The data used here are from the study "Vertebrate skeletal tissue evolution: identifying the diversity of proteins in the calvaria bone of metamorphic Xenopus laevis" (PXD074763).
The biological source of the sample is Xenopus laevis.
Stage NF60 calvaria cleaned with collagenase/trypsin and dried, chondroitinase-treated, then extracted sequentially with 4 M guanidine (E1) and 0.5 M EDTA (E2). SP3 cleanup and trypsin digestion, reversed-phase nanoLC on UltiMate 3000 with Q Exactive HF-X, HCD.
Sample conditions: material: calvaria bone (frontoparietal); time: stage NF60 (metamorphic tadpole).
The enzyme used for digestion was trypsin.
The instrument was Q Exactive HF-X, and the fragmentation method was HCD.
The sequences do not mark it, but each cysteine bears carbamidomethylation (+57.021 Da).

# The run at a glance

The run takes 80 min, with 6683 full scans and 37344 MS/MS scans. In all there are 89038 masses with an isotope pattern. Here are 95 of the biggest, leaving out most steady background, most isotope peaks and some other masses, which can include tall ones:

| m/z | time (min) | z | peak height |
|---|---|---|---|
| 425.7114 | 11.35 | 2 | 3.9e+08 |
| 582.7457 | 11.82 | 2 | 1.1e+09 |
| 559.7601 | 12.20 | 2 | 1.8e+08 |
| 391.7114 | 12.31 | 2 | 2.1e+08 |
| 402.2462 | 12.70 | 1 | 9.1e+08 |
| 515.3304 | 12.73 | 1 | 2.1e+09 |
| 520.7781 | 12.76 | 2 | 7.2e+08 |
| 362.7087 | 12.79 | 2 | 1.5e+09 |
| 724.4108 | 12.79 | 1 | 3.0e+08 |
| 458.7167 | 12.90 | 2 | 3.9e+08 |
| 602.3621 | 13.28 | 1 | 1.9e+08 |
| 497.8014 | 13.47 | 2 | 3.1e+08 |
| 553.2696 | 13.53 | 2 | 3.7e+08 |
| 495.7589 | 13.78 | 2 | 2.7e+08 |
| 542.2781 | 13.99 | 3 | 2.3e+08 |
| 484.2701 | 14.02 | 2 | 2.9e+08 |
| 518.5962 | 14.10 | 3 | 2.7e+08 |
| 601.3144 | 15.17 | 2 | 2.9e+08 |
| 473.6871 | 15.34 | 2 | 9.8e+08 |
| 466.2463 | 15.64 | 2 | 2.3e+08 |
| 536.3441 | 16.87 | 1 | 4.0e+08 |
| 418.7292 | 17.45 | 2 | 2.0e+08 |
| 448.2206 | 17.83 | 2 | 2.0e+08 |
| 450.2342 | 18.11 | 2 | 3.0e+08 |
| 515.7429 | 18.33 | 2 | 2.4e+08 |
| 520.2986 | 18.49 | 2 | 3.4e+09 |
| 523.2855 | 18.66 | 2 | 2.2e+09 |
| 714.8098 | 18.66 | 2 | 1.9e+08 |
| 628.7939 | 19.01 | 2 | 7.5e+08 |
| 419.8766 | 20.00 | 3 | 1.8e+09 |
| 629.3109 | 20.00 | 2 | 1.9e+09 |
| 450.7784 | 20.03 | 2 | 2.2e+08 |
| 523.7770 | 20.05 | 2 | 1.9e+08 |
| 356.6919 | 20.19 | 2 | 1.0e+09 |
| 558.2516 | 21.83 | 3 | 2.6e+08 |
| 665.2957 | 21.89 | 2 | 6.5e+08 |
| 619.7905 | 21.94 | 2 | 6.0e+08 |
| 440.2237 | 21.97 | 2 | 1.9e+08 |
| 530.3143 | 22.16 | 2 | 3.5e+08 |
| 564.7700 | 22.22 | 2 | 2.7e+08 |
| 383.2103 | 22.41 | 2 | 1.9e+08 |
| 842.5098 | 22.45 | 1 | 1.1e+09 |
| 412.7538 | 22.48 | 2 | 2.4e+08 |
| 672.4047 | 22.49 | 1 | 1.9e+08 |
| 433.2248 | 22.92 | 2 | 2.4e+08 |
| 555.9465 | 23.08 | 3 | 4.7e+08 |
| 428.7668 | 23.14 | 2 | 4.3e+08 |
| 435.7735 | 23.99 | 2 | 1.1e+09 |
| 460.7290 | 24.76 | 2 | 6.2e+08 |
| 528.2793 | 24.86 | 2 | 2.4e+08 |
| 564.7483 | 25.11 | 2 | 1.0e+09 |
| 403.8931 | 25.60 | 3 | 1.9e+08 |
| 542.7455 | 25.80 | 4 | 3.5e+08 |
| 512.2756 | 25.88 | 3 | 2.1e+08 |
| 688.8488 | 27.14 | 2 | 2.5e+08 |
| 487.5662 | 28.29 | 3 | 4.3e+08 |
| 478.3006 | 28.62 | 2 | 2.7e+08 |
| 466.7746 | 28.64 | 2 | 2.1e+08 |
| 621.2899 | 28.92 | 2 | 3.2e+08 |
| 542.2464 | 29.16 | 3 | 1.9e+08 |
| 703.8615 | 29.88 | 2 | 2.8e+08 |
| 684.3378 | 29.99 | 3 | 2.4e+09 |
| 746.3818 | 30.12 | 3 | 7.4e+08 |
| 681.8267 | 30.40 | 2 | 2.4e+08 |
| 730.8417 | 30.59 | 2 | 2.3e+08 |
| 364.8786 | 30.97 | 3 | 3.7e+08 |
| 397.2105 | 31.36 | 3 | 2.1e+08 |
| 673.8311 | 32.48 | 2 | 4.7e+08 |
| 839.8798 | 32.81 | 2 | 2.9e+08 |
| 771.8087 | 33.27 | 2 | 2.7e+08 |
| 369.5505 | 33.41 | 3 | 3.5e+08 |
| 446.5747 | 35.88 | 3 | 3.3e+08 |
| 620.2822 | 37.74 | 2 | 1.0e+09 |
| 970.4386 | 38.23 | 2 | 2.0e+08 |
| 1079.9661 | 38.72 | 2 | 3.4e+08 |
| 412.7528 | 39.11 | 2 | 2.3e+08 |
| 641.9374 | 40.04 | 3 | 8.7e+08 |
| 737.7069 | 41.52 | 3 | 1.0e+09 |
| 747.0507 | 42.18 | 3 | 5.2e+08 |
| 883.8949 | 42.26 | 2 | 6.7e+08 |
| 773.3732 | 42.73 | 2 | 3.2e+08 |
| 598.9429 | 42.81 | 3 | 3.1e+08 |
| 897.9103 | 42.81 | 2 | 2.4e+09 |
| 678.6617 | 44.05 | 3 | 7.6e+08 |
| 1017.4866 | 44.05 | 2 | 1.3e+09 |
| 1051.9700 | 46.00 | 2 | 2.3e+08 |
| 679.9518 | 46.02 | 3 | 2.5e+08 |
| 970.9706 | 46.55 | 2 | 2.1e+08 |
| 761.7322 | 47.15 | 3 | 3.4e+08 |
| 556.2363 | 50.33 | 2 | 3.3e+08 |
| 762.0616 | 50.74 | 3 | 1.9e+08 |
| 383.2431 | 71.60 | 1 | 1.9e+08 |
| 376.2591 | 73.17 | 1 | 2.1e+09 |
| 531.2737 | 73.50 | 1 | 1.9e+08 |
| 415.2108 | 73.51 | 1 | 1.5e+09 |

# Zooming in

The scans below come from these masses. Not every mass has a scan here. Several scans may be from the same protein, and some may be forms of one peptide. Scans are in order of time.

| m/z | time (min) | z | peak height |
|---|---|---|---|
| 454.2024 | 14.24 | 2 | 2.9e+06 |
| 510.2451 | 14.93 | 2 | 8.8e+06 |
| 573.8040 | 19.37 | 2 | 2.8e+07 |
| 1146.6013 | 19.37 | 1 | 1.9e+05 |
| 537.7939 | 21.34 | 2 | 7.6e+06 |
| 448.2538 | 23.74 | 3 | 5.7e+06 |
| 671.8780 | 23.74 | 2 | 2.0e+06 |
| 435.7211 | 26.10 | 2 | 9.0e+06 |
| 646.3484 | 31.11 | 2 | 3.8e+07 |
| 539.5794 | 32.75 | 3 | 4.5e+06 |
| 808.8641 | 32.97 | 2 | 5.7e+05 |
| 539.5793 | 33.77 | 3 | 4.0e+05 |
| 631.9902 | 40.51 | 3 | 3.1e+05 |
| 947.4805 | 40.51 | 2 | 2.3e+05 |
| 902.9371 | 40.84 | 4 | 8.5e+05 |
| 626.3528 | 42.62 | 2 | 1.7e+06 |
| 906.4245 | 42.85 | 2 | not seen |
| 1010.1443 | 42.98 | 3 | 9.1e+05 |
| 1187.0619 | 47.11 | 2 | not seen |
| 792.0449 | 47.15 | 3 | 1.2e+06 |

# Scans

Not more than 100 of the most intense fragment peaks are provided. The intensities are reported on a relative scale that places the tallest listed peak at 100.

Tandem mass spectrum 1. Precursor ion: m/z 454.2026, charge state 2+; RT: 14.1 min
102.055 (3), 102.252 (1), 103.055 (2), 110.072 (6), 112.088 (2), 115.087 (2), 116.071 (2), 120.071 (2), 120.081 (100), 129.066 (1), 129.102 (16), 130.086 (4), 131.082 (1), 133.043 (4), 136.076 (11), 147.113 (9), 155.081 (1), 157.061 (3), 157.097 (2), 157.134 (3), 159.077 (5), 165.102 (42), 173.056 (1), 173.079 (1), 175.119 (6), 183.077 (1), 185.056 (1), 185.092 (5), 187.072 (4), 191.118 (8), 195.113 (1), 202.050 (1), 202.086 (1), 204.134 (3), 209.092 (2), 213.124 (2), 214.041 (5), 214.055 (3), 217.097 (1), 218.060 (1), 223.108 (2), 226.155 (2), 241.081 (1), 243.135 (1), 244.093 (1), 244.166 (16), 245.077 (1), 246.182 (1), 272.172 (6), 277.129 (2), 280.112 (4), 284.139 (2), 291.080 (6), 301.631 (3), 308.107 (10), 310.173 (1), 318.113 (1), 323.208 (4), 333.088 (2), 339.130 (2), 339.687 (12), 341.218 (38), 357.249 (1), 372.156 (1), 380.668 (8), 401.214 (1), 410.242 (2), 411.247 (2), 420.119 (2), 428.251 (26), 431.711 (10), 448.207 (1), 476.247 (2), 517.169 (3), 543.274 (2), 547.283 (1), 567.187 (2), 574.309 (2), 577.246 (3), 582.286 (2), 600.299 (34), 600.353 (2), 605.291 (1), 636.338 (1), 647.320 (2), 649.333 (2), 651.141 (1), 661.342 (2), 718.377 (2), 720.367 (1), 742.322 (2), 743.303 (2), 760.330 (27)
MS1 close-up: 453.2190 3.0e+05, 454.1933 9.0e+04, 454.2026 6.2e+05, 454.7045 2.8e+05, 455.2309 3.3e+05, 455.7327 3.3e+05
Match: FCGDSPPK
Certainty: 99%
Source protein: MGC84811 protein (pcolce.L, Q66IT1)
Labelled peaks:
147.11  y1
244.17  y2
341.22  y3
428.25  y4
543.27  y5
600.30  y6
760.33  y7
380.67  y7++
308.11  b2
567.19  b5
129.10  y1-H2O
130.09  y1-NH3
226.16  y2-H2O
323.21  y3-H2O
410.24  y4-H2O
582.29  y6-H2O
742.32  y7-H2O
743.30  y7-NH3
372.16  y7-NH3++
280.11  a2
157.10  internal-SP-CO
173.06  internal-GD
185.09  internal-SP
195.11  internal-PP
218.06  internal-CG
333.09  internal-CGD
420.12  internal-CGDS
120.08  immonium F
133.04  immonium C(cam)

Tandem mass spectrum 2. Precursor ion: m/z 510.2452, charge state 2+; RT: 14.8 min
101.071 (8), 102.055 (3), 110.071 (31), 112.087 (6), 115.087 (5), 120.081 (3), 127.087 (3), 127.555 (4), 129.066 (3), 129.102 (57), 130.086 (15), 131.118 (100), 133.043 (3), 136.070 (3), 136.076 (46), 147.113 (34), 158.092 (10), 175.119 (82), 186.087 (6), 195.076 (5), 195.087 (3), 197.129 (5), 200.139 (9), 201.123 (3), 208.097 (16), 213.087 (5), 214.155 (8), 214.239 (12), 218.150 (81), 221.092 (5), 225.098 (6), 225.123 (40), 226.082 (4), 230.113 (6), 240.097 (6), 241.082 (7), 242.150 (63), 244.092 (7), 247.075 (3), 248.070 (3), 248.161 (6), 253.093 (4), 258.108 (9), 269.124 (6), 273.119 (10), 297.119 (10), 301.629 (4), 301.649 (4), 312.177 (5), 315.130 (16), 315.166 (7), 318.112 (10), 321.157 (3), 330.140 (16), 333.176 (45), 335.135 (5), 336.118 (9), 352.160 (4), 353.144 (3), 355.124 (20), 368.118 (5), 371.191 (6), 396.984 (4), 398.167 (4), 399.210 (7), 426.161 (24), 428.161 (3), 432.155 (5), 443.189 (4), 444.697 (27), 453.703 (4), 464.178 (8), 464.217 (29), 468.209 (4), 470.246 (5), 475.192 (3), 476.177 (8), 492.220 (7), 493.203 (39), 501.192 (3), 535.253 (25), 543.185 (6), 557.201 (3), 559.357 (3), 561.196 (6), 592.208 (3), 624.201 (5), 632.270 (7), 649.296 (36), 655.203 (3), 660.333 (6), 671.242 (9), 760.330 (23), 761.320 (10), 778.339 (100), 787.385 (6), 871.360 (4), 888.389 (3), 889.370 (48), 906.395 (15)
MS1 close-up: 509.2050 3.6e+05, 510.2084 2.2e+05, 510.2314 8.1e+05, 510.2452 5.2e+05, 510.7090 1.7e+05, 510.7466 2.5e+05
Match: LQENAMDAK
Certainty: 99%
Source protein: Apolipoprotein A-IV (apoa4.S, Q6P7H6)
Labelled peaks:
147.11  y1
218.15  y2
333.18  y3
464.22  y4
535.25  y5
649.30  y6
778.34  y7
906.40  y8
453.70  y8++
242.15  b2
371.19  b3
129.10  y1-H2O
130.09  y1-NH3
200.14  y2-H2O
201.12  y2-NH3
315.17  y3-H2O
632.27  y6-NH3
760.33  y7-H2O
888.39  y8-H2O
889.37  y8-NH3
444.70  y8-H2O++
225.12  b2-NH3
468.21  b4-NH3
214.16  a2
158.09  internal-NA-CO
186.09  internal-NA
226.08  internal-EN-H2O
230.11  internal-QE-CO
240.10  internal-QE-H2O
244.09  internal-EN
247.08  internal-MD
258.11  internal-QE
297.12  internal-ENA-H2O
315.13  internal-ENA
318.11  internal-AMD
432.16  internal-NAMD
443.19  internal-QENA
101.07  immonium Q
102.06  immonium E

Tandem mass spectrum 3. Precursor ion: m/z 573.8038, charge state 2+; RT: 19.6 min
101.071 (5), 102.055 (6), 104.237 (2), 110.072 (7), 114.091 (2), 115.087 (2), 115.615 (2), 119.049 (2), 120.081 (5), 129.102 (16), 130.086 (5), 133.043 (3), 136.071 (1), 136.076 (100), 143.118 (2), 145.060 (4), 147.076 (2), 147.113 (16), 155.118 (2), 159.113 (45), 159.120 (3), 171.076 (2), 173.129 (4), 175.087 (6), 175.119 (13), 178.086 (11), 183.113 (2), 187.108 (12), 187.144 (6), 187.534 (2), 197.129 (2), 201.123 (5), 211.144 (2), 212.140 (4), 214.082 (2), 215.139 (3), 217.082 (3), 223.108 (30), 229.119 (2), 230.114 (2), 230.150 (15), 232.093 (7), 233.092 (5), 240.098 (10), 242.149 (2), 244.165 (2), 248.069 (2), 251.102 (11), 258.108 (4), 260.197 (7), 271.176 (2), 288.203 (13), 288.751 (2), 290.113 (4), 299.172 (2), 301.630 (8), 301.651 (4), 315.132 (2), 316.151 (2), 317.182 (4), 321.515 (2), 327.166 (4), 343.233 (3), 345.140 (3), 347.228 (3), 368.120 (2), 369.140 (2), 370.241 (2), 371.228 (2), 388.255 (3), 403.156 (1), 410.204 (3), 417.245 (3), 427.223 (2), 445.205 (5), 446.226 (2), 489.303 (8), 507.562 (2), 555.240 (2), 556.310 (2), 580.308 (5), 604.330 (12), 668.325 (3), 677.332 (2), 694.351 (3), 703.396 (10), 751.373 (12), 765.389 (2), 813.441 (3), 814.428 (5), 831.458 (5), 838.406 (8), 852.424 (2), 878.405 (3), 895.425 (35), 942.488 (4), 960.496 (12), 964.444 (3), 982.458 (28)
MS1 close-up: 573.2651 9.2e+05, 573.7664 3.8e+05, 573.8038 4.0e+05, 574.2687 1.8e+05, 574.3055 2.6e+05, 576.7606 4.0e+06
Match: SVEQVDTQIK
Certainty: 99%
Source protein: Apolipoprotein A-IV (apoa4.S, Q6P7H6)
Labelled peaks:
147.11  y1
260.20  y2
388.26  y3
489.30  y4
604.33  y5
703.40  y6
831.46  y7
960.50  y8
187.11  b2
316.15  b3
129.10  y1-H2O
130.09  y1-NH3
371.23  y3-NH3
813.44  y7-H2O
814.43  y7-NH3
942.49  y8-H2O
159.11  a2
345.14  internal-DTQ
101.07  immonium Q
102.06  immonium E
Likely co-fragmented peptide: YSGSGNYELR [z=2] - y1 175.12, b2 251.10, y2 288.20, y3 417.25, y4 580.31, y5 694.35, y6 751.37, y7 838.41, y8 895.43, y9 982.46

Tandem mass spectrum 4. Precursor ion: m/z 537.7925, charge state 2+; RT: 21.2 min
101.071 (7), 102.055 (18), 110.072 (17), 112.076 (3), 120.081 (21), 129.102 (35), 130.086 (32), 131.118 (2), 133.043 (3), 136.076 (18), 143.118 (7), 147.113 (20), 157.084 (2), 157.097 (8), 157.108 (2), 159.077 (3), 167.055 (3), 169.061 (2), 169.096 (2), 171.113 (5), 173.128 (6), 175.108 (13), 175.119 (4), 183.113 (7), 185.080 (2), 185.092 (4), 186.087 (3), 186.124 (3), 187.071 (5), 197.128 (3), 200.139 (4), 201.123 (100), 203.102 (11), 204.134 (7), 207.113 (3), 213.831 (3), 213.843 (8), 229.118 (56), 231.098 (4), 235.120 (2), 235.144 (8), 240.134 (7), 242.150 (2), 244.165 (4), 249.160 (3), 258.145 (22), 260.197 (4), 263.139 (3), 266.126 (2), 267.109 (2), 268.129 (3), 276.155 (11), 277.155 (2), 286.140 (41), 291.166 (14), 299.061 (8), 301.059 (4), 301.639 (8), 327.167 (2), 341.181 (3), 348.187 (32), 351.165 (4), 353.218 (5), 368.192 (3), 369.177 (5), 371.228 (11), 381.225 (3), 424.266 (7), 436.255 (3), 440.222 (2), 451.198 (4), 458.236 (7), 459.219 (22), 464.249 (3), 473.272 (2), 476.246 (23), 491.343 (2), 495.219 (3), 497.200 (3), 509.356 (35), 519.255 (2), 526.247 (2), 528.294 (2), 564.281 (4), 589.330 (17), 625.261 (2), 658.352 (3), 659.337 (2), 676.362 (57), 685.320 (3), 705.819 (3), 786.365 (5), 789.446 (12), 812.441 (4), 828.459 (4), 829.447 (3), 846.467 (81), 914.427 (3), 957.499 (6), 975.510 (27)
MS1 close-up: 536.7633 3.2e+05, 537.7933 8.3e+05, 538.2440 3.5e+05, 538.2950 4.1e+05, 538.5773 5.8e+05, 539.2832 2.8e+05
Match: VEGLSIQGSGK
Certainty: 99%
Source protein: MGC84811 protein (pcolce.L, Q66IT1)
Labelled peaks:
147.11  y1
204.13  y2
291.17  y3
348.19  y4
476.25  y5
589.33  y6
676.36  y7
789.45  y8
846.47  y9
975.51  y10
229.12  b2
286.14  b3
129.10  y1-H2O
130.09  y1-NH3
186.12  y2-H2O
458.24  y5-H2O
459.22  y5-NH3
658.35  y7-H2O
659.34  y7-NH3
828.46  y9-H2O
829.45  y9-NH3
957.50  y10-H2O
268.13  b3-H2O
201.12  a2
258.15  a3
143.12  internal-GL-CO
159.08  internal-EG-CO
169.06  internal-EG-H2O
171.11  internal-GL
186.09  internal-QG
187.07  internal-EG
242.15  internal-IQ
371.23  internal-GLSI
101.07  immonium Q
102.06  immonium E

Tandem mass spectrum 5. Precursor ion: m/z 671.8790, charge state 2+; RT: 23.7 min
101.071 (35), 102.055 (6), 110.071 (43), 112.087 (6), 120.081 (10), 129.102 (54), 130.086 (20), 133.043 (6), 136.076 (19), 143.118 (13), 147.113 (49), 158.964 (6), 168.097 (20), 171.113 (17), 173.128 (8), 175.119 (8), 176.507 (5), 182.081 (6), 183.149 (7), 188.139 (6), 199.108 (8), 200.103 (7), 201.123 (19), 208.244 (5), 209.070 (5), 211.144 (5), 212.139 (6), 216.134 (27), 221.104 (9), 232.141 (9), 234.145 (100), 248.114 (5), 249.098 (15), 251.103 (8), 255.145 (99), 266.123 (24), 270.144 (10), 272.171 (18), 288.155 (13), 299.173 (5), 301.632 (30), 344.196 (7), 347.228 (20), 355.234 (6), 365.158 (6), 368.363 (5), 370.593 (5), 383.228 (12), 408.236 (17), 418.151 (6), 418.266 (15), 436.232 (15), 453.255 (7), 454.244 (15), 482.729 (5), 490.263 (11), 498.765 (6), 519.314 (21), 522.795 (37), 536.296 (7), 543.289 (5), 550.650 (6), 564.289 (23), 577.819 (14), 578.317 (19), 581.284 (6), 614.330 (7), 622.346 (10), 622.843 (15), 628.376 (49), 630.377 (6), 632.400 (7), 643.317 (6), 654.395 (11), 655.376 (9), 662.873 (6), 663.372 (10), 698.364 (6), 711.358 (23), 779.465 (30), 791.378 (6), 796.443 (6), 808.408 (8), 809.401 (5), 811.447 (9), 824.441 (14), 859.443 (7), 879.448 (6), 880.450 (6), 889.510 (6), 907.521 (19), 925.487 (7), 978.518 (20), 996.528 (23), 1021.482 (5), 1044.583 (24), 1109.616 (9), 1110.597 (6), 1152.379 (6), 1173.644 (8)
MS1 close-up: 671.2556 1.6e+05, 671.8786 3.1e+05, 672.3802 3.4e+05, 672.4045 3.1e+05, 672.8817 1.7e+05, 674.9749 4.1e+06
Match: VAQHQFLTAISK
Certainty: 99%
Source protein: MGC84811 protein (pcolce.L, Q66IT1)
Labelled peaks:
147.11  y1
234.15  y2
347.23  y3
418.27  y4
519.31  y5
632.40  y6
779.47  y7
907.52  y8
1044.58  y9
522.80  y9++
622.35  y11++
171.11  b2
299.17  b3
436.23  b4
564.29  b5
711.36  b6
824.44  b7
925.49  b8
996.53  b9
498.77  b9++
1109.62  b10
129.10  y1-H2O
130.09  y1-NH3
216.13  y2-H2O
889.51  y8-H2O
577.82  y10-H2O++
578.32  y10-NH3++
454.24  b8-H2O++
978.52  b9-H2O
143.12  a2
408.24  a4
536.30  a5
796.44  a7
662.87  prec-H2O++
173.13  internal-IS-CO
200.10  internal-AQ
201.12  internal-IS
266.12  internal-QH
490.26  internal-QFLT
101.07  immonium Q
110.07  immonium H
120.08  immonium F
622.84  y11++ isotope
663.37  prec-H2O++ isotope

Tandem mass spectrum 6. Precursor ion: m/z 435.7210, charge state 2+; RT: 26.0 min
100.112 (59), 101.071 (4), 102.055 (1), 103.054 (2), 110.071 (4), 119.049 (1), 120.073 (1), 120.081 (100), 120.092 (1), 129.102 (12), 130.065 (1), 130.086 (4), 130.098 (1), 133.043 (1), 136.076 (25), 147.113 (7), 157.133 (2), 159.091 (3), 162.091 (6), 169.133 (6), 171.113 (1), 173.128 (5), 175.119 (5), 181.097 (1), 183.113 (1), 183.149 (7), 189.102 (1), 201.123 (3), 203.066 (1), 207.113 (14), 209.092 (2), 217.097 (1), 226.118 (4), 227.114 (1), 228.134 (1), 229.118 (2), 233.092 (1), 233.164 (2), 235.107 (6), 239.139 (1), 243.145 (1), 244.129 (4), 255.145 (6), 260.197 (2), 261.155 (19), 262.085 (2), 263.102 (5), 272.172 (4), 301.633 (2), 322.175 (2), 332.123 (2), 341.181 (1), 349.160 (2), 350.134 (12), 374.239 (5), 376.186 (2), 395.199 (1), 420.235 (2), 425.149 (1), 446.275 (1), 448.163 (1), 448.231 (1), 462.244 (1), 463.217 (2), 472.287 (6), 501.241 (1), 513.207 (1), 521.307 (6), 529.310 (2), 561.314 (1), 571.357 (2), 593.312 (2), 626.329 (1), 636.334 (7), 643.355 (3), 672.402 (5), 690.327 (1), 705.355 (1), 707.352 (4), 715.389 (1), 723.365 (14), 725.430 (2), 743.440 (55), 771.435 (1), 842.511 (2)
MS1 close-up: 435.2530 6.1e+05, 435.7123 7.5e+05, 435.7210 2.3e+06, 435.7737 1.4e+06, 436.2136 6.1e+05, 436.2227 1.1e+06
Match: FSDFINK
Certainty: 99%
Source protein: Apolipoprotein A-IV (apoa4.S, Q6P7H6)
Labelled peaks:
147.11  y1
261.16  y2
374.24  y3
521.31  y4
636.33  y5
723.37  y6
235.11  b2
350.13  b3
129.10  y1-H2O
130.09  y1-NH3
243.15  y2-H2O
244.13  y2-NH3
705.36  y6-H2O
217.10  b2-H2O
332.12  b3-H2O
207.11  a2
376.19  internal-DFI
463.22  internal-SDFI
120.08  immonium F

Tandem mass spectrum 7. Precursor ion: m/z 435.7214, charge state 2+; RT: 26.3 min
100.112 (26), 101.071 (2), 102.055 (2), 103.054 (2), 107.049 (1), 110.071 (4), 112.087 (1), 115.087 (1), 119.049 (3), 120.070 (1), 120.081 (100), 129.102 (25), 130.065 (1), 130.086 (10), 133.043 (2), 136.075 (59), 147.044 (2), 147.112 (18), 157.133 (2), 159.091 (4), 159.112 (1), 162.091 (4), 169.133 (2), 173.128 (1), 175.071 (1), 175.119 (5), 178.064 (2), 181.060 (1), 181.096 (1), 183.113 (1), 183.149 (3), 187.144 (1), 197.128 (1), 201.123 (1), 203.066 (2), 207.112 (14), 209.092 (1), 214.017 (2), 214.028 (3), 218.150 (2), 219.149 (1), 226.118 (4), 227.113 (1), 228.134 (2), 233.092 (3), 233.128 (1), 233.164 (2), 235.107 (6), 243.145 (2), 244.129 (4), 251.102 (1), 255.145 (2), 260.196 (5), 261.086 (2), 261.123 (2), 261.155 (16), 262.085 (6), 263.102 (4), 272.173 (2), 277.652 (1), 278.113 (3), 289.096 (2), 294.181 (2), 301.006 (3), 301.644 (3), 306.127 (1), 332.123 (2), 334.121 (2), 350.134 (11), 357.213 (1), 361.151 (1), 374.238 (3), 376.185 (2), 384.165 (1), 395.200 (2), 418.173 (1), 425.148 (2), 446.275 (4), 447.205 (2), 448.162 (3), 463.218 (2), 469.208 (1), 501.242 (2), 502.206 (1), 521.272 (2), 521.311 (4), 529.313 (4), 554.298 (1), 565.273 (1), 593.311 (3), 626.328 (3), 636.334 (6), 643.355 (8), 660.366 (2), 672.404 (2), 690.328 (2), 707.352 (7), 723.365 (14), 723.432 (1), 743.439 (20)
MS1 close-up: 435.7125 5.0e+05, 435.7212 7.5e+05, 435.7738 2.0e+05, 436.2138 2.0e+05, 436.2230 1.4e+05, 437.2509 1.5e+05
Same precursor as scan 6 and at about the same time. Shared peaks include scan 6's b2, b3, y1, y2, y3, y4, y5 and y6.
Match: FSDFINK
Certainty: 99%
Source protein: Apolipoprotein A-IV (apoa4.S, Q6P7H6)
Labelled peaks:
147.11  y1
261.16  y2
374.24  y3
521.31  y4
636.33  y5
723.37  y6
235.11  b2
350.13  b3
129.10  y1-H2O
130.09  y1-NH3
243.15  y2-H2O
244.13  y2-NH3
357.21  y3-NH3
332.12  b3-H2O
207.11  a2
175.07  internal-SD-CO
203.07  internal-SD
228.13  internal-IN
263.10  internal-DF
376.19  internal-DFI
463.22  internal-SDFI
120.08  immonium F

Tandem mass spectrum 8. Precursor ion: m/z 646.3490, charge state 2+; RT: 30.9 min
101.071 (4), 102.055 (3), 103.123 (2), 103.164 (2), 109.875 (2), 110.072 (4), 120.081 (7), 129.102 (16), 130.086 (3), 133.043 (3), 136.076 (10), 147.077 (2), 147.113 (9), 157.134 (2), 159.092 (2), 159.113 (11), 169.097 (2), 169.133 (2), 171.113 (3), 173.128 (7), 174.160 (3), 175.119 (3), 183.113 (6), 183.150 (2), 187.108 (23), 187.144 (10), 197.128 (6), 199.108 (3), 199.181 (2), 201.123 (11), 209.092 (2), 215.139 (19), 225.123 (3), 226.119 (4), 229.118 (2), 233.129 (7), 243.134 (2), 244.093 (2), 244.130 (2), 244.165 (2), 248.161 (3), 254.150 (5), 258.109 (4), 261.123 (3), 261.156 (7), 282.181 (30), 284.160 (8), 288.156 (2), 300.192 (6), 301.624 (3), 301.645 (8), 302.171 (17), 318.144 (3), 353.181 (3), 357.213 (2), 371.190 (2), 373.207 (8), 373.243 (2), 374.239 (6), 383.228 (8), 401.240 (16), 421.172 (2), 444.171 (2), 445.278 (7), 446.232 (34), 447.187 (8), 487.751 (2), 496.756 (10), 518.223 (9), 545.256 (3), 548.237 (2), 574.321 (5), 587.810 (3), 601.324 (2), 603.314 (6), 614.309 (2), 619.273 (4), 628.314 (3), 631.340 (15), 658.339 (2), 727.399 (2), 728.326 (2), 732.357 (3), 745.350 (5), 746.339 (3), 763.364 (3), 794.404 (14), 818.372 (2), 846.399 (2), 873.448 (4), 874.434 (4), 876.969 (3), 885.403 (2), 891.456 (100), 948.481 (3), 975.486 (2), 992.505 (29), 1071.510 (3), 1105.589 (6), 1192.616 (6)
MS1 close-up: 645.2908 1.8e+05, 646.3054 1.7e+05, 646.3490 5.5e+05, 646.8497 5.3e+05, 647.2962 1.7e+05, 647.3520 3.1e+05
Match: VSITPYGEALNK
Certainty: 99%
Source protein: Apolipoprotein A-IV (apoa4.S, Q6P7H6)
Labelled peaks:
147.11  y1
261.16  y2
374.24  y3
445.28  y4
574.32  y5
631.34  y6
794.40  y7
891.46  y8
446.23  y8++
992.51  y9
496.76  y9++
1105.59  y10
1192.62  y11
187.11  b2
300.19  b3
401.24  b4
129.10  y1-H2O
130.09  y1-NH3
244.13  y2-NH3
357.21  y3-NH3
614.31  y6-NH3
873.45  y8-H2O
874.43  y8-NH3
975.49  y9-NH3
487.75  y9-H2O++
587.81  y11-H2O++
169.10  b2-H2O
282.18  b3-H2O
383.23  b4-H2O
159.11  a2
373.24  a4
171.11  internal-TP-CO
173.13  internal-SI-CO
183.11  internal-SI-H2O
187.14  internal-IT-CO
197.13  internal-IT-H2O
199.11  internal-TP
201.12  internal-SI
215.14  internal-IT
233.13  internal-PY-CO
258.11  internal-GEA
261.12  internal-PY
284.16  internal-SIT-H2O
302.17  internal-SIT
318.14  internal-PYG
371.19  internal-GEAL
421.17  internal-YGEA
447.19  internal-PYGE
518.22  internal-PYGEA
102.06  immonium E
136.08  immonium Y

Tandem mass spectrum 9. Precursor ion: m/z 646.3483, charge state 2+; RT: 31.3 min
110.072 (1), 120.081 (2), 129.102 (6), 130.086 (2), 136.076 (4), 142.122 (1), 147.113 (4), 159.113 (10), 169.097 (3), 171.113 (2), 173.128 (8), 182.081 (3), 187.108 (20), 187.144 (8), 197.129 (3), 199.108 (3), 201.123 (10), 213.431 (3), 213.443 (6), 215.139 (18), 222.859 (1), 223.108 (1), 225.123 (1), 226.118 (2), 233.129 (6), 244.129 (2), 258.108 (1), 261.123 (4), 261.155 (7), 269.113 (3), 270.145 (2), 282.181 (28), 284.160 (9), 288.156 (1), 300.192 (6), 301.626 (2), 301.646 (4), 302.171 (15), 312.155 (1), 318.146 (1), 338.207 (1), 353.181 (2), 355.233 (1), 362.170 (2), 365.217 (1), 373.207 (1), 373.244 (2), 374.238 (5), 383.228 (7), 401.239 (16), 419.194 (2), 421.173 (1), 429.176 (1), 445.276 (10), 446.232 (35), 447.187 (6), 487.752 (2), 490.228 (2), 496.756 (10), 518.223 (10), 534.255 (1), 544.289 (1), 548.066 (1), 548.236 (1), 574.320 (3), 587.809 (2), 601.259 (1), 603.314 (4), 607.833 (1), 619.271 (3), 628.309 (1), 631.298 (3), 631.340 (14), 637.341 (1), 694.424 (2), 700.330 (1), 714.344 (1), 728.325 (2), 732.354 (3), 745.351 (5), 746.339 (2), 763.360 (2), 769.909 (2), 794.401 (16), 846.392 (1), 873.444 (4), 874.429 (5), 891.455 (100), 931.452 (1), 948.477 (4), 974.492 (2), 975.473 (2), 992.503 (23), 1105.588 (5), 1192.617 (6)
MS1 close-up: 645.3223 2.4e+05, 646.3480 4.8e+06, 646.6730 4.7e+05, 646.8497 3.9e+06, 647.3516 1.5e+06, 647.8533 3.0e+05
Same precursor as scan 8 and at about the same time. The peaks in common include that scan's y6, y7, y8, y8++, y9, y9++, y10 and y11.
Match: VSITPYGEALNK
Certainty: 99%
Source protein: Apolipoprotein A-IV (apoa4.S, Q6P7H6)
Labelled peaks:
147.11  y1
261.16  y2
374.24  y3
445.28  y4
574.32  y5
631.34  y6
794.40  y7
891.46  y8
446.23  y8++
992.50  y9
496.76  y9++
1105.59  y10
1192.62  y11
187.11  b2
300.19  b3
401.24  b4
129.10  y1-H2O
130.09  y1-NH3
244.13  y2-NH3
873.44  y8-H2O
874.43  y8-NH3
974.49  y9-H2O
975.47  y9-NH3
487.75  y9-H2O++
544.29  y10-H2O++
587.81  y11-H2O++
169.10  b2-H2O
282.18  b3-H2O
383.23  b4-H2O
159.11  a2
373.24  a4
637.34  prec-H2O++
171.11  internal-TP-CO
173.13  internal-SI-CO
187.14  internal-IT-CO
197.13  internal-IT-H2O
199.11  internal-TP
201.12  internal-SI
215.14  internal-IT
233.13  internal-PY-CO
258.11  internal-GEA
261.12  internal-PY
284.16  internal-SIT-H2O
302.17  internal-SIT
318.15  internal-PYG
362.17  internal-TPY
419.19  internal-TPYG
421.17  internal-YGEA
447.19  internal-PYGE
518.22  internal-PYGEA
136.08  immonium Y

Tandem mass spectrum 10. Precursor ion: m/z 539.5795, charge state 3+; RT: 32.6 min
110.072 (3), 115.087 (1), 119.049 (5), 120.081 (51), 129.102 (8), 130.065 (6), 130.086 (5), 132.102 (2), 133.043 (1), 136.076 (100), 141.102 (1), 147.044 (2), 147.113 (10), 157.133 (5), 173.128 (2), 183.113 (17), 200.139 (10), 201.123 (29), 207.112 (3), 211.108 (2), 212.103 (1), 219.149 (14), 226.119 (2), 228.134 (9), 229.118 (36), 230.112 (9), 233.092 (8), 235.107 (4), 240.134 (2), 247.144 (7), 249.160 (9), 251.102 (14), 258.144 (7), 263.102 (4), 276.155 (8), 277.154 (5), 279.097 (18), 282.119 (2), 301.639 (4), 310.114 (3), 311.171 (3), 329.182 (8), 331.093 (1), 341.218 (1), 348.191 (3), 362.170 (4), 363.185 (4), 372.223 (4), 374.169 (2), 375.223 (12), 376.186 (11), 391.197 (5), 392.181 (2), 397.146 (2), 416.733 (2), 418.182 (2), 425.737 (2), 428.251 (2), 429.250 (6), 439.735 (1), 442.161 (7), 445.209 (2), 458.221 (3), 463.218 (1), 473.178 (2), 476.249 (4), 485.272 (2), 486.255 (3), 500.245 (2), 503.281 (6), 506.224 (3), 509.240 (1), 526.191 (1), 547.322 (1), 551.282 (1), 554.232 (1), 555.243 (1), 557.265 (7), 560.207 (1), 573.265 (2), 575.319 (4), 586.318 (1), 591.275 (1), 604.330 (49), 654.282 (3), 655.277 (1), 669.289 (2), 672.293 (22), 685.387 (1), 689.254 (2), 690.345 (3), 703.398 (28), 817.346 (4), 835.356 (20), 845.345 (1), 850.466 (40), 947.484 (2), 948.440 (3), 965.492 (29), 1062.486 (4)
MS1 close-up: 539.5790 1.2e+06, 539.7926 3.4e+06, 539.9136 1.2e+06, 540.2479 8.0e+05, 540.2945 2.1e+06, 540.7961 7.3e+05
Match: YDYLNIYN[+0.9840]GHSEK
Certainty: 99%
Source protein: MGC84811 protein (pcolce.L, Q66IT1)
Labelled peaks:
147.11  y1
276.16  y2
363.19  y3
500.25  y4
557.27  y5
672.29  y6
835.36  y7
418.18  y7++
948.44  y8
1062.49  y9
279.10  b2
442.16  b3
555.24  b4
669.29  b5
129.10  y1-H2O
130.09  y1-NH3
258.14  y2-H2O
654.28  y6-H2O
817.35  y7-H2O
251.10  a2
282.12  internal-GHS
310.11  internal-N[+0.9840]GH
341.22  internal-LNI
391.20  internal-YLN
392.18  internal-DYL
397.15  internal-N[+0.9840]GHS
473.18  internal-YN[+0.9840]GH
506.22  internal-DYLN
110.07  immonium H
136.08  immonium Y

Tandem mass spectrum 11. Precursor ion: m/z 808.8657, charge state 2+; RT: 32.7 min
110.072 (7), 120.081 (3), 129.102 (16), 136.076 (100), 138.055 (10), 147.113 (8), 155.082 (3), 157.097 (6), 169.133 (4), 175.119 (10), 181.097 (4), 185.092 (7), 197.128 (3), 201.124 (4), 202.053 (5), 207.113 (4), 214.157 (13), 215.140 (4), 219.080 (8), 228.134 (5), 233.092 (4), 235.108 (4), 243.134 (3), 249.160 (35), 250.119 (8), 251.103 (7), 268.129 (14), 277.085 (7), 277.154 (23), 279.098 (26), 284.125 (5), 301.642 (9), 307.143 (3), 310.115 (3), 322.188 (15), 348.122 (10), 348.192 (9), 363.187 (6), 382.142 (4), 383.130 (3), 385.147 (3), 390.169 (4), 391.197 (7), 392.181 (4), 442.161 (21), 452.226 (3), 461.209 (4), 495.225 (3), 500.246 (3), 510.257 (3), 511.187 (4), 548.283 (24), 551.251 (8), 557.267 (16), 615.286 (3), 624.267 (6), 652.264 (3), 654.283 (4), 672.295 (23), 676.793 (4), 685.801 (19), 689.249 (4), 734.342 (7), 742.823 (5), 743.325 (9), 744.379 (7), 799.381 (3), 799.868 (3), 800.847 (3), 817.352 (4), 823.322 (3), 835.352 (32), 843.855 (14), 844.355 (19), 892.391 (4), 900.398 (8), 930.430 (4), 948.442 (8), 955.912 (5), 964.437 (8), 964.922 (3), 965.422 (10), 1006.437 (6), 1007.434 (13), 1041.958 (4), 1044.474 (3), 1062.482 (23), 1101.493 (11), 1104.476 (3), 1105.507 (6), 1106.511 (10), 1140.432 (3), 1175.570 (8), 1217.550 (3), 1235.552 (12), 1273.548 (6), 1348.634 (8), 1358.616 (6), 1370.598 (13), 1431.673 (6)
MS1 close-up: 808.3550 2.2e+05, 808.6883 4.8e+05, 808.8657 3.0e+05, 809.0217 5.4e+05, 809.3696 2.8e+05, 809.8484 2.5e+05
Same neutral mass as scan 10, at another charge and at about the same time. Recurring here: that scan's y1, y3, y4, y5, y6, y7, y8 and y9.
Match: YDYLNIYN[+0.9840]GHSEK
Certainty: 99%
Source protein: MGC84811 protein (pcolce.L, Q66IT1)
Labelled peaks:
147.11  y1
363.19  y3
500.25  y4
557.27  y5
672.30  y6
835.35  y7
948.44  y8
1062.48  y9
1175.57  y10
279.10  b2
442.16  b3
129.10  y1-H2O
654.28  y6-H2O
817.35  y7-H2O
930.43  y8-H2O
1044.47  y9-H2O
652.26  b5-NH3
251.10  a2
310.12  internal-N[+0.9840]GH
391.20  internal-YLN
392.18  internal-DYL
110.07  immonium H
136.08  immonium Y

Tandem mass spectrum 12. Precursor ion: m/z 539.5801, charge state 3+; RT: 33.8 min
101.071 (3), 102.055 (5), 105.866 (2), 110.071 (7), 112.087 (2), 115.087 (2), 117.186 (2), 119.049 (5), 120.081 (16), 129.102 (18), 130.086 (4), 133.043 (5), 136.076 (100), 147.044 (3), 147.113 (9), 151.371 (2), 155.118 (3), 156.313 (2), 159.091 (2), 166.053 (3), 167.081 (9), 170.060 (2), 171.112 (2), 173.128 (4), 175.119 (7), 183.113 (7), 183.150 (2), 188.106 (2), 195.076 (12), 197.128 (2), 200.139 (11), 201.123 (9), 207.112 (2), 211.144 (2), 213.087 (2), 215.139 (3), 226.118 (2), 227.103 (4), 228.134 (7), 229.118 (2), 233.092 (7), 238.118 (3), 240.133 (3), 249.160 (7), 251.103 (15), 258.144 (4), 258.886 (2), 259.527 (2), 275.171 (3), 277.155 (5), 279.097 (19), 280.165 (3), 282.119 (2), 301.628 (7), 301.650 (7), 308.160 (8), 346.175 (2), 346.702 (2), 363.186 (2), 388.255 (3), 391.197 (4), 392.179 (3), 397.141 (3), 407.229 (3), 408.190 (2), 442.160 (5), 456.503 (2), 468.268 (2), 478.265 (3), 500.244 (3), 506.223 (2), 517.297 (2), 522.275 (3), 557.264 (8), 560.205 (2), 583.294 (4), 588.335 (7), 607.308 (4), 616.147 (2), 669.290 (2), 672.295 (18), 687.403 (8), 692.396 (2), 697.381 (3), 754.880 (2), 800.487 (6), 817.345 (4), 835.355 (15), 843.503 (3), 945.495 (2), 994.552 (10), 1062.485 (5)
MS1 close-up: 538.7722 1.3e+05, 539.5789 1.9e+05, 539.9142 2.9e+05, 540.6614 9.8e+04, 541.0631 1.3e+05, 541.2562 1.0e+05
Same neutral mass as scan 11, at another charge. Recurring here: scan 11's b3, y1, y3, y4, y5, y6, y7 and y9.
Match: YDYLNIYN[+0.9840]GHSEK
Certainty: 99%
Source protein: MGC84811 protein (pcolce.L, Q66IT1)
Labelled peaks:
147.11  y1
363.19  y3
500.24  y4
557.26  y5
672.30  y6
835.36  y7
1062.49  y9
279.10  b2
442.16  b3
669.29  b5
129.10  y1-H2O
130.09  y1-NH3
258.14  y2-H2O
817.35  y7-H2O
251.10  a2
200.14  internal-LN-CO
228.13  internal-LN
249.16  internal-YL-CO
277.16  internal-YL
282.12  internal-GHS
391.20  internal-YLN
392.18  internal-DYL
506.22  internal-DYLN
102.06  immonium E
110.07  immonium H
136.08  immonium Y

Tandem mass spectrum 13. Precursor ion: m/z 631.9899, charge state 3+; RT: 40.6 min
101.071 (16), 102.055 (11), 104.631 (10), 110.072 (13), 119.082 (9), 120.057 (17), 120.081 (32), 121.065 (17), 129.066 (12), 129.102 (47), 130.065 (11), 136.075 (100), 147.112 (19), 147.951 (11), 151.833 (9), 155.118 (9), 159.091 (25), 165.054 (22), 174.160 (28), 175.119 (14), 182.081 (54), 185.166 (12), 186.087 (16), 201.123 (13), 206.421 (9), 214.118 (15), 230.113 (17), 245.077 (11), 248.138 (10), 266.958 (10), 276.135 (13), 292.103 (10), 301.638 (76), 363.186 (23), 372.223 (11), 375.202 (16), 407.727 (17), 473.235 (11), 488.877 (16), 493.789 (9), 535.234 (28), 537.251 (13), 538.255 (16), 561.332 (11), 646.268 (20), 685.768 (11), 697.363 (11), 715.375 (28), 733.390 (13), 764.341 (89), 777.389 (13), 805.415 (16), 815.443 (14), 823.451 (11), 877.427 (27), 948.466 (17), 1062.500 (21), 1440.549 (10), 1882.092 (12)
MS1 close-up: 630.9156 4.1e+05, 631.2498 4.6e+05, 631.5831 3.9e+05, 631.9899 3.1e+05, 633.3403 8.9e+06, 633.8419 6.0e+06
Match: QFVVTGTVNALTQGDSEK
Certainty: 99%
Source protein: MGC84811 protein (pcolce.L, Q66IT1)
Labelled peaks:
147.11  y1
363.19  y3
535.23  y5
764.34  y7
877.43  y8
948.47  y9
1062.50  y10
276.14  b2
375.20  b3
733.39  b7
129.10  y1-H2O
646.27  y6-NH3
715.38  b7-H2O
101.07  a1
248.14  a2
102.06  immonium E
120.08  immonium F

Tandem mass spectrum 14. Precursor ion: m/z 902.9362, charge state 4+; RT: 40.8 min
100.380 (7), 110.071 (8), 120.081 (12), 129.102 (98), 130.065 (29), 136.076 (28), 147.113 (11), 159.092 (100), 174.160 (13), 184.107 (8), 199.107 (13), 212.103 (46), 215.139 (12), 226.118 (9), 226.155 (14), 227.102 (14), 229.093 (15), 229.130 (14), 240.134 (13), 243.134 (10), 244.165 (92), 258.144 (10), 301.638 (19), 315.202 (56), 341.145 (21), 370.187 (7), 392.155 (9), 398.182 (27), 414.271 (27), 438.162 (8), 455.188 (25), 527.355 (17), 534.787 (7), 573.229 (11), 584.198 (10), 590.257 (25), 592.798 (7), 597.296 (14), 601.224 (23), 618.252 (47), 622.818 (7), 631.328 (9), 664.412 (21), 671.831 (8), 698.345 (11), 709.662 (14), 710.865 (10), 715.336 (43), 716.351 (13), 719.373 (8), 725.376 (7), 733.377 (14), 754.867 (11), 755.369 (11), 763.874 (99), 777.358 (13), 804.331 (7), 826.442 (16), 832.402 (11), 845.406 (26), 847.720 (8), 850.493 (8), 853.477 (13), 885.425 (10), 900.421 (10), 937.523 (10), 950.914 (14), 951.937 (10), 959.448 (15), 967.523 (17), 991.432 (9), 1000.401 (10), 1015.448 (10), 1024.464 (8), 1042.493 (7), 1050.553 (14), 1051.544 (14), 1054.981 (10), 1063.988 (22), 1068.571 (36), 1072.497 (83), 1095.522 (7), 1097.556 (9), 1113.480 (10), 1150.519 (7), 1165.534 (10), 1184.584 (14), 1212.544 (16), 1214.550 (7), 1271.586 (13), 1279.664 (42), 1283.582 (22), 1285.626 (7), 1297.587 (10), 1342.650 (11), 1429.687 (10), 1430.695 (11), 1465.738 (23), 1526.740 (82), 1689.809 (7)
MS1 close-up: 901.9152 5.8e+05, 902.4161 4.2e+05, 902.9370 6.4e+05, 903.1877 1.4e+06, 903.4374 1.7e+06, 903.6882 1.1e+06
Match: LEKPQGSINTPNWPENNYPSGTSCSWHIVAPK
Certainty: 99%
Source protein: MGC84811 protein (pcolce.L, Q66IT1)
Labelled peaks:
147.11  y1
244.17  y2
315.20  y3
414.27  y4
527.36  y5
664.41  y6
850.49  y7
937.52  y8
1097.56  y9
1184.58  y10
592.80  y10++
1285.63  y11
1342.65  y12
671.83  y12++
1429.69  y13
1526.74  y14
763.87  y14++
1689.81  y15
845.41  y15++
959.45  y17++
1072.50  y19++
1165.53  y20++
777.36  y20+++
847.72  y22+++
243.13  b2
853.48  b8
967.52  b9
1068.57  b10
534.79  b10++
1279.66  b12
1465.74  b13
733.38  b13++
129.10  y1-H2O
226.16  y2-H2O
754.87  y14-H2O++
1015.45  y18-NH3++
1063.99  y19-NH3++
1050.55  b10-H2O
1051.54  b10-NH3
631.33  b12-H2O++
215.14  a2
184.11  internal-PN-CO
199.11  internal-TP
212.10  internal-PN
226.12  internal-PQ
227.10  internal-PE
229.09  internal-NN
240.13  internal-EK-H2O
258.14  internal-EK
341.15  internal-PEN
392.16  internal-NNY
398.18  internal-PNW
455.19  internal-PENN
597.30  internal-PQGSIN
618.25  internal-PENNY
110.07  immonium H
136.08  immonium Y
159.09  immonium W
755.37  y14-H2O++ isotope
1430.70  y13 isotope

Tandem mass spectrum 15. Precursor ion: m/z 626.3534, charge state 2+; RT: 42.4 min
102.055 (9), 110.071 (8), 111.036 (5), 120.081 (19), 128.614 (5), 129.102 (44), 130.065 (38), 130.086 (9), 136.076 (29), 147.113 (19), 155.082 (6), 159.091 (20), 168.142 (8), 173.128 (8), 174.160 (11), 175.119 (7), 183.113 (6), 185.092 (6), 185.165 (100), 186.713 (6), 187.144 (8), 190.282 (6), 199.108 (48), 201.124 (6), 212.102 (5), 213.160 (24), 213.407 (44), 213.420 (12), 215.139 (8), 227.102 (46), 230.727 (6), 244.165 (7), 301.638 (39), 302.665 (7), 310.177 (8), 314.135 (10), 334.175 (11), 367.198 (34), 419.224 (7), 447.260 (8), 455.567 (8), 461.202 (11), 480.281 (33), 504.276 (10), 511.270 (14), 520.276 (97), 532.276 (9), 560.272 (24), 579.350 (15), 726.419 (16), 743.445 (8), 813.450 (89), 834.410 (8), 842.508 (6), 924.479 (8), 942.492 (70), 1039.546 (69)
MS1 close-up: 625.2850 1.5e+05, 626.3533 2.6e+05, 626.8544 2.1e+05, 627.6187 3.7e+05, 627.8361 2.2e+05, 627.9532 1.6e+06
Match: IVPESFVIGYK
Certainty: 99%
Source protein: MGC84811 protein (pcolce.L, Q66IT1)
Labelled peaks:
147.11  y1
310.18  y2
367.20  y3
480.28  y4
579.35  y5
726.42  y6
813.45  y7
942.49  y8
1039.55  y9
520.28  y9++
213.16  b2
129.10  y1-H2O
130.09  y1-NH3
924.48  y8-H2O
511.27  y9-H2O++
185.17  a2
199.11  internal-PE-CO
227.10  internal-PE
314.14  internal-PES
334.18  internal-SFV
447.26  internal-SFVI
461.20  internal-PESF
560.27  internal-PESFV
102.06  immonium E
120.08  immonium F
136.08  immonium Y

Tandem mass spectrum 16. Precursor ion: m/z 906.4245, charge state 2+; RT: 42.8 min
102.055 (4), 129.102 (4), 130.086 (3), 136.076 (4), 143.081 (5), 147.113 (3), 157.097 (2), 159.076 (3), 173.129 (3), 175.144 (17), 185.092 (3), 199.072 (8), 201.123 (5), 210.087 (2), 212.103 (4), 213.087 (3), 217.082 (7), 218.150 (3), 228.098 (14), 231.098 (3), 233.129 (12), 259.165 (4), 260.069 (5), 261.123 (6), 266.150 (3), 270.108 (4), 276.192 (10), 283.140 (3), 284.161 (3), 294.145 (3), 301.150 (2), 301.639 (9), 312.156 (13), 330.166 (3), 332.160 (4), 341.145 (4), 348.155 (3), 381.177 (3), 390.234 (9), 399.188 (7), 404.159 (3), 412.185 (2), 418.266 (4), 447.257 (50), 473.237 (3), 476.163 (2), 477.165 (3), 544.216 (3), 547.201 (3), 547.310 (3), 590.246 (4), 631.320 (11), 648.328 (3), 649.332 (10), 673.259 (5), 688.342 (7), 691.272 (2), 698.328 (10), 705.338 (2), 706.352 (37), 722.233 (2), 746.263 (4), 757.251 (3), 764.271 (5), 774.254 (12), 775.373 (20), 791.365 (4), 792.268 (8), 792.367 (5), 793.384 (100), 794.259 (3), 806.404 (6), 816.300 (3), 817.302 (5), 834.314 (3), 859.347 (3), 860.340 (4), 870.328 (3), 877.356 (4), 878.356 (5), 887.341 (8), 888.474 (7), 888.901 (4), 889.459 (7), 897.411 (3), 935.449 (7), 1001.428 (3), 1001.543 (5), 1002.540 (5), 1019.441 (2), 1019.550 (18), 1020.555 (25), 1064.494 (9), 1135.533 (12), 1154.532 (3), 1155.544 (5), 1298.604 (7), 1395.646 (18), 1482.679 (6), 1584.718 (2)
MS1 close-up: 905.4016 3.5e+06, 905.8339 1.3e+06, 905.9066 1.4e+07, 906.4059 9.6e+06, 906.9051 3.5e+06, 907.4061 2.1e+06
Match: ESLSPYAEEMQESLAK
Certainty: 99%
Source protein: Apolipoprotein A-IV (apoa4.S, Q6P7H6)
Labelled peaks:
147.11  y1
218.15  y2
418.27  y4
547.31  y5
806.40  y7
935.45  y8
1064.49  y9
1135.53  y10
1298.60  y11
1395.65  y12
698.33  y12++
1482.68  y13
217.08  b2
330.17  b3
129.10  y1-H2O
130.09  y1-NH3
201.12  y2-NH3
199.07  b2-H2O
312.16  b3-H2O
399.19  b4-H2O
102.06  a1
897.41  prec-H2O++
136.08  immonium Y

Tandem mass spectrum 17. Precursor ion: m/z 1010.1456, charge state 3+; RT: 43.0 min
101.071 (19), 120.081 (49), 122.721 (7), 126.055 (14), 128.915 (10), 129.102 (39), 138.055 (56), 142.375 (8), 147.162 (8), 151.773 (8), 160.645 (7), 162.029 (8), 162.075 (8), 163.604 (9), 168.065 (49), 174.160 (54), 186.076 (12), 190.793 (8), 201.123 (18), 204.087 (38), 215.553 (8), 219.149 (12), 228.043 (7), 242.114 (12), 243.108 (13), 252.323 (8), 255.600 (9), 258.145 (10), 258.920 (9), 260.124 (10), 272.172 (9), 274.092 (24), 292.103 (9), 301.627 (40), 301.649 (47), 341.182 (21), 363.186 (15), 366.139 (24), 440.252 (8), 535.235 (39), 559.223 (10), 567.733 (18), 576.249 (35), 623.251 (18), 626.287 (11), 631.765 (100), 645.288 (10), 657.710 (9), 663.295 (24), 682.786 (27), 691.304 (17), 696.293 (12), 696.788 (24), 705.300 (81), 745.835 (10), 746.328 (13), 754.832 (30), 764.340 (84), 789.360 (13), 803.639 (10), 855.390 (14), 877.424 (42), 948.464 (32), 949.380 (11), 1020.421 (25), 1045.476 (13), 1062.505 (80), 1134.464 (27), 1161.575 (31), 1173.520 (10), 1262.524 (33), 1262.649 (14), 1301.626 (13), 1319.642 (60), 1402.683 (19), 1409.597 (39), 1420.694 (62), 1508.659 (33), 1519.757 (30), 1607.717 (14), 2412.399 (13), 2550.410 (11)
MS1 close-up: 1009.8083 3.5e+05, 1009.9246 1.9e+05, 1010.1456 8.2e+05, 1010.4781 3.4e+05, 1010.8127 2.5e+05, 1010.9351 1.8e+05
Match: SGSLGSHYCANQFVVTGTVNALTQGDSEK selected as M+1
Certainty: 99%
Source protein: MGC84811 protein (pcolce.L, Q66IT1)
Labelled peaks:
363.19  y3
535.24  y5
663.30  y6
764.34  y7
877.42  y8
948.46  y9
1062.51  y10
1161.58  y11
1319.64  y13
1420.69  y14
1519.76  y15
626.29  b7
789.36  b8
949.38  b9
1020.42  b10
1134.46  b11
567.73  b11++
1262.52  b12
631.77  b12++
1409.60  b13
705.30  b13++
1508.66  b14
754.83  b14++
1607.72  b15
129.10  y1-H2O
258.15  y2-H2O
645.29  y6-H2O
746.33  y7-H2O
1045.48  y10-NH3
1301.63  y13-H2O
1402.68  y14-H2O
559.22  b11-NH3++
623.25  b12-NH3++
696.29  b13-H2O++
696.79  b13-NH3++
745.84  b14-H2O++
201.12  internal-SL
242.11  internal-TGT-H2O
243.11  internal-NQ
260.12  internal-TGT
101.07  immonium Q
120.08  immonium F

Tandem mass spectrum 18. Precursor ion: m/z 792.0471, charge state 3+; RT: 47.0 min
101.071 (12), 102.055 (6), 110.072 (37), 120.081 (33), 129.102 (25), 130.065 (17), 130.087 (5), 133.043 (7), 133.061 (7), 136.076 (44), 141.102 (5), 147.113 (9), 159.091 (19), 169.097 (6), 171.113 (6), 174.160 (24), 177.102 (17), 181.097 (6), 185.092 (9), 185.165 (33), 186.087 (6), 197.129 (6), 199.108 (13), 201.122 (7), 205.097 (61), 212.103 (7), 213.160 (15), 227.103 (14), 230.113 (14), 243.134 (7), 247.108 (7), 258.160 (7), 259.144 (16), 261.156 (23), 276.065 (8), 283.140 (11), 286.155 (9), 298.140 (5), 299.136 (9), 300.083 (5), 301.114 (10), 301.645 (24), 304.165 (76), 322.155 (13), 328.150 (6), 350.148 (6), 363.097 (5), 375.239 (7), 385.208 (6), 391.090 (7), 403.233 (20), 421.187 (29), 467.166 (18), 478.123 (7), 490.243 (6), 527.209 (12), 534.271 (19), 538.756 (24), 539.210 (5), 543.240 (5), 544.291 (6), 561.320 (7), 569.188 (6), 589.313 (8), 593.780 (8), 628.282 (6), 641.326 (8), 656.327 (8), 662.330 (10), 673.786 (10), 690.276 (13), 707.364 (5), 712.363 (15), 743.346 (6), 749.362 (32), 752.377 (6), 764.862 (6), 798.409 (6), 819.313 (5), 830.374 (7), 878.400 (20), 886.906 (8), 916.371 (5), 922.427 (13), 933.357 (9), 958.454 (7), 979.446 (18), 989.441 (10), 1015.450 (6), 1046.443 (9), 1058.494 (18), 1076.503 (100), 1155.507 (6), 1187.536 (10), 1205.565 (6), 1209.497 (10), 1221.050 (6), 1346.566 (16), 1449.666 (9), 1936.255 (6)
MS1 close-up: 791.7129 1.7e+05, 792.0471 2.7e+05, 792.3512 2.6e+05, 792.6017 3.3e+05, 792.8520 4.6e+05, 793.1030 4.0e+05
Match: GFVVWYTAGSTQPTESQICGGK selected as M+1
Certainty: 99%
Source protein: MGC84811 protein (pcolce.L, Q66IT1)
Labelled peaks:
147.11  y1
261.16  y3
421.19  y4
534.27  y5
662.33  y6
749.36  y7
878.40  y8
979.45  y9
1076.50  y10
538.76  y10++
1449.67  y14
205.10  b2
304.17  b3
403.23  b4
589.31  b5
752.38  b6
129.10  y1-H2O
130.09  y1-NH3
1058.49  y10-H2O
1187.54  y11-NH3
593.78  y11-H2O++
286.16  b3-H2O
177.10  a2
375.24  a4
561.32  a5
171.11  internal-PT-CO
181.10  internal-PT-H2O
199.11  internal-PT
212.10  internal-TQ-H2O
230.11  internal-TQ
322.16  internal-WY-CO
328.15  internal-PTE
350.15  internal-WY
543.24  internal-PTESQ
656.33  internal-PTESQI
101.07  immonium Q
102.06  immonium E
120.08  immonium F
133.04  immonium C(cam)
136.08  immonium Y
159.09  immonium W

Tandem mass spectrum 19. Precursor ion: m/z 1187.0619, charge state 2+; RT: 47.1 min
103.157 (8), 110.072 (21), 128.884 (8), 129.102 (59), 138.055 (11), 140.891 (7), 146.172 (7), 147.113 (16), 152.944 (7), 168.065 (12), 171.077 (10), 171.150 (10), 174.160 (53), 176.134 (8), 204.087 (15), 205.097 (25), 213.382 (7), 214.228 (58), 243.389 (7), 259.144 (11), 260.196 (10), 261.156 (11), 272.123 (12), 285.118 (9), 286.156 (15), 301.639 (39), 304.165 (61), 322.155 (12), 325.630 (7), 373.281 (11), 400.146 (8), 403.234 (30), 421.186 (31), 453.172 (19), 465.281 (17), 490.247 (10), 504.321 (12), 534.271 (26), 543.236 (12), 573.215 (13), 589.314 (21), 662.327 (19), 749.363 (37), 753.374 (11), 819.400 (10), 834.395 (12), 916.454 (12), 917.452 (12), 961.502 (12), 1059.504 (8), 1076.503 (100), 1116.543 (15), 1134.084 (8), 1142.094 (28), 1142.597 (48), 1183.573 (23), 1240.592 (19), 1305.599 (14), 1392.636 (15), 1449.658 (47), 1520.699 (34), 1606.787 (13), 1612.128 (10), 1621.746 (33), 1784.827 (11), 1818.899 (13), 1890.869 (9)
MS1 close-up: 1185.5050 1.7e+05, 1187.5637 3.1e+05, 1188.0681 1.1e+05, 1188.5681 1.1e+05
Match: GFVVWYTAGSTQPTESQICGGK
Certainty: 99%
Source protein: MGC84811 protein (pcolce.L, Q66IT1)
Labelled peaks:
147.11  y1
261.16  y3
421.19  y4
534.27  y5
662.33  y6
749.36  y7
1076.50  y10
1305.60  y12
1392.64  y13
1449.66  y14
1520.70  y15
1621.75  y16
205.10  b2
304.17  b3
403.23  b4
589.31  b5
129.10  y1-H2O
286.16  b3-H2O

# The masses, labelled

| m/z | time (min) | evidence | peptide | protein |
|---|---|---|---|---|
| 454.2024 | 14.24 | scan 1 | FCGDSPPK | pcolce.L |
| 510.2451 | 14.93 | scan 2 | LQENAMDAK | apoa4.S |
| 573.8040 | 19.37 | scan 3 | SVEQVDTQIK | apoa4.S |
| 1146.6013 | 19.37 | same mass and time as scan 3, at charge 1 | SVEQVDTQIK | apoa4.S |
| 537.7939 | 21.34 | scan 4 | VEGLSIQGSGK | pcolce.L |
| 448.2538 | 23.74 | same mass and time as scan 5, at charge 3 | VAQHQFLTAISK | pcolce.L |
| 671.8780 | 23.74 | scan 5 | VAQHQFLTAISK | pcolce.L |
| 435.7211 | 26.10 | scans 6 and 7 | FSDFINK | apoa4.S |
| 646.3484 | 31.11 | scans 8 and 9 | VSITPYGEALNK | apoa4.S |
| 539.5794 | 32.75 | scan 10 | YDYLNIYN[+0.9840]GHSEK | pcolce.L |
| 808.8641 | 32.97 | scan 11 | YDYLNIYN[+0.9840]GHSEK | pcolce.L |
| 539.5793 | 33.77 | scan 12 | YDYLNIYN[+0.9840]GHSEK | pcolce.L |
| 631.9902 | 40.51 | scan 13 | QFVVTGTVNALTQGDSEK | pcolce.L |
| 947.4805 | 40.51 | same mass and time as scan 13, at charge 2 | QFVVTGTVNALTQGDSEK | pcolce.L |
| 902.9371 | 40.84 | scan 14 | LEKPQGSINTPNWPENNYPSGTSCSWHIVAPK | pcolce.L |
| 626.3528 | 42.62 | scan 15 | IVPESFVIGYK | pcolce.L |
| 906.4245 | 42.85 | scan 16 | ESLSPYAEEMQESLAK | apoa4.S |
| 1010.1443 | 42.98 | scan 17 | SGSLGSHYCANQFVVTGTVNALTQGDSEK selected as M+1 | pcolce.L |
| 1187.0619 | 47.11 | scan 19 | GFVVWYTAGSTQPTESQICGGK | pcolce.L |
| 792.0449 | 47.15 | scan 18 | GFVVWYTAGSTQPTESQICGGK selected as M+1 | pcolce.L |

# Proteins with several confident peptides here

- Scans 1, 4, 5, 10, 11, 12, 13, 14, 15, 17, 18 and 19: 9 peptides of MGC84811 protein (pcolce.L, Q66IT1). These scans cover residues 88-100, 137-190, 231-238, 367-395, 409-419 and 455-477 of its 480 residues.
- Scans 2, 3, 6, 7, 8, 9 and 16: 5 peptides of Apolipoprotein A-IV (apoa4.S, Q6P7H6). These scans cover residues 221-236, 248-257, 278-286, 309-320 and 355-361 of its 367 residues.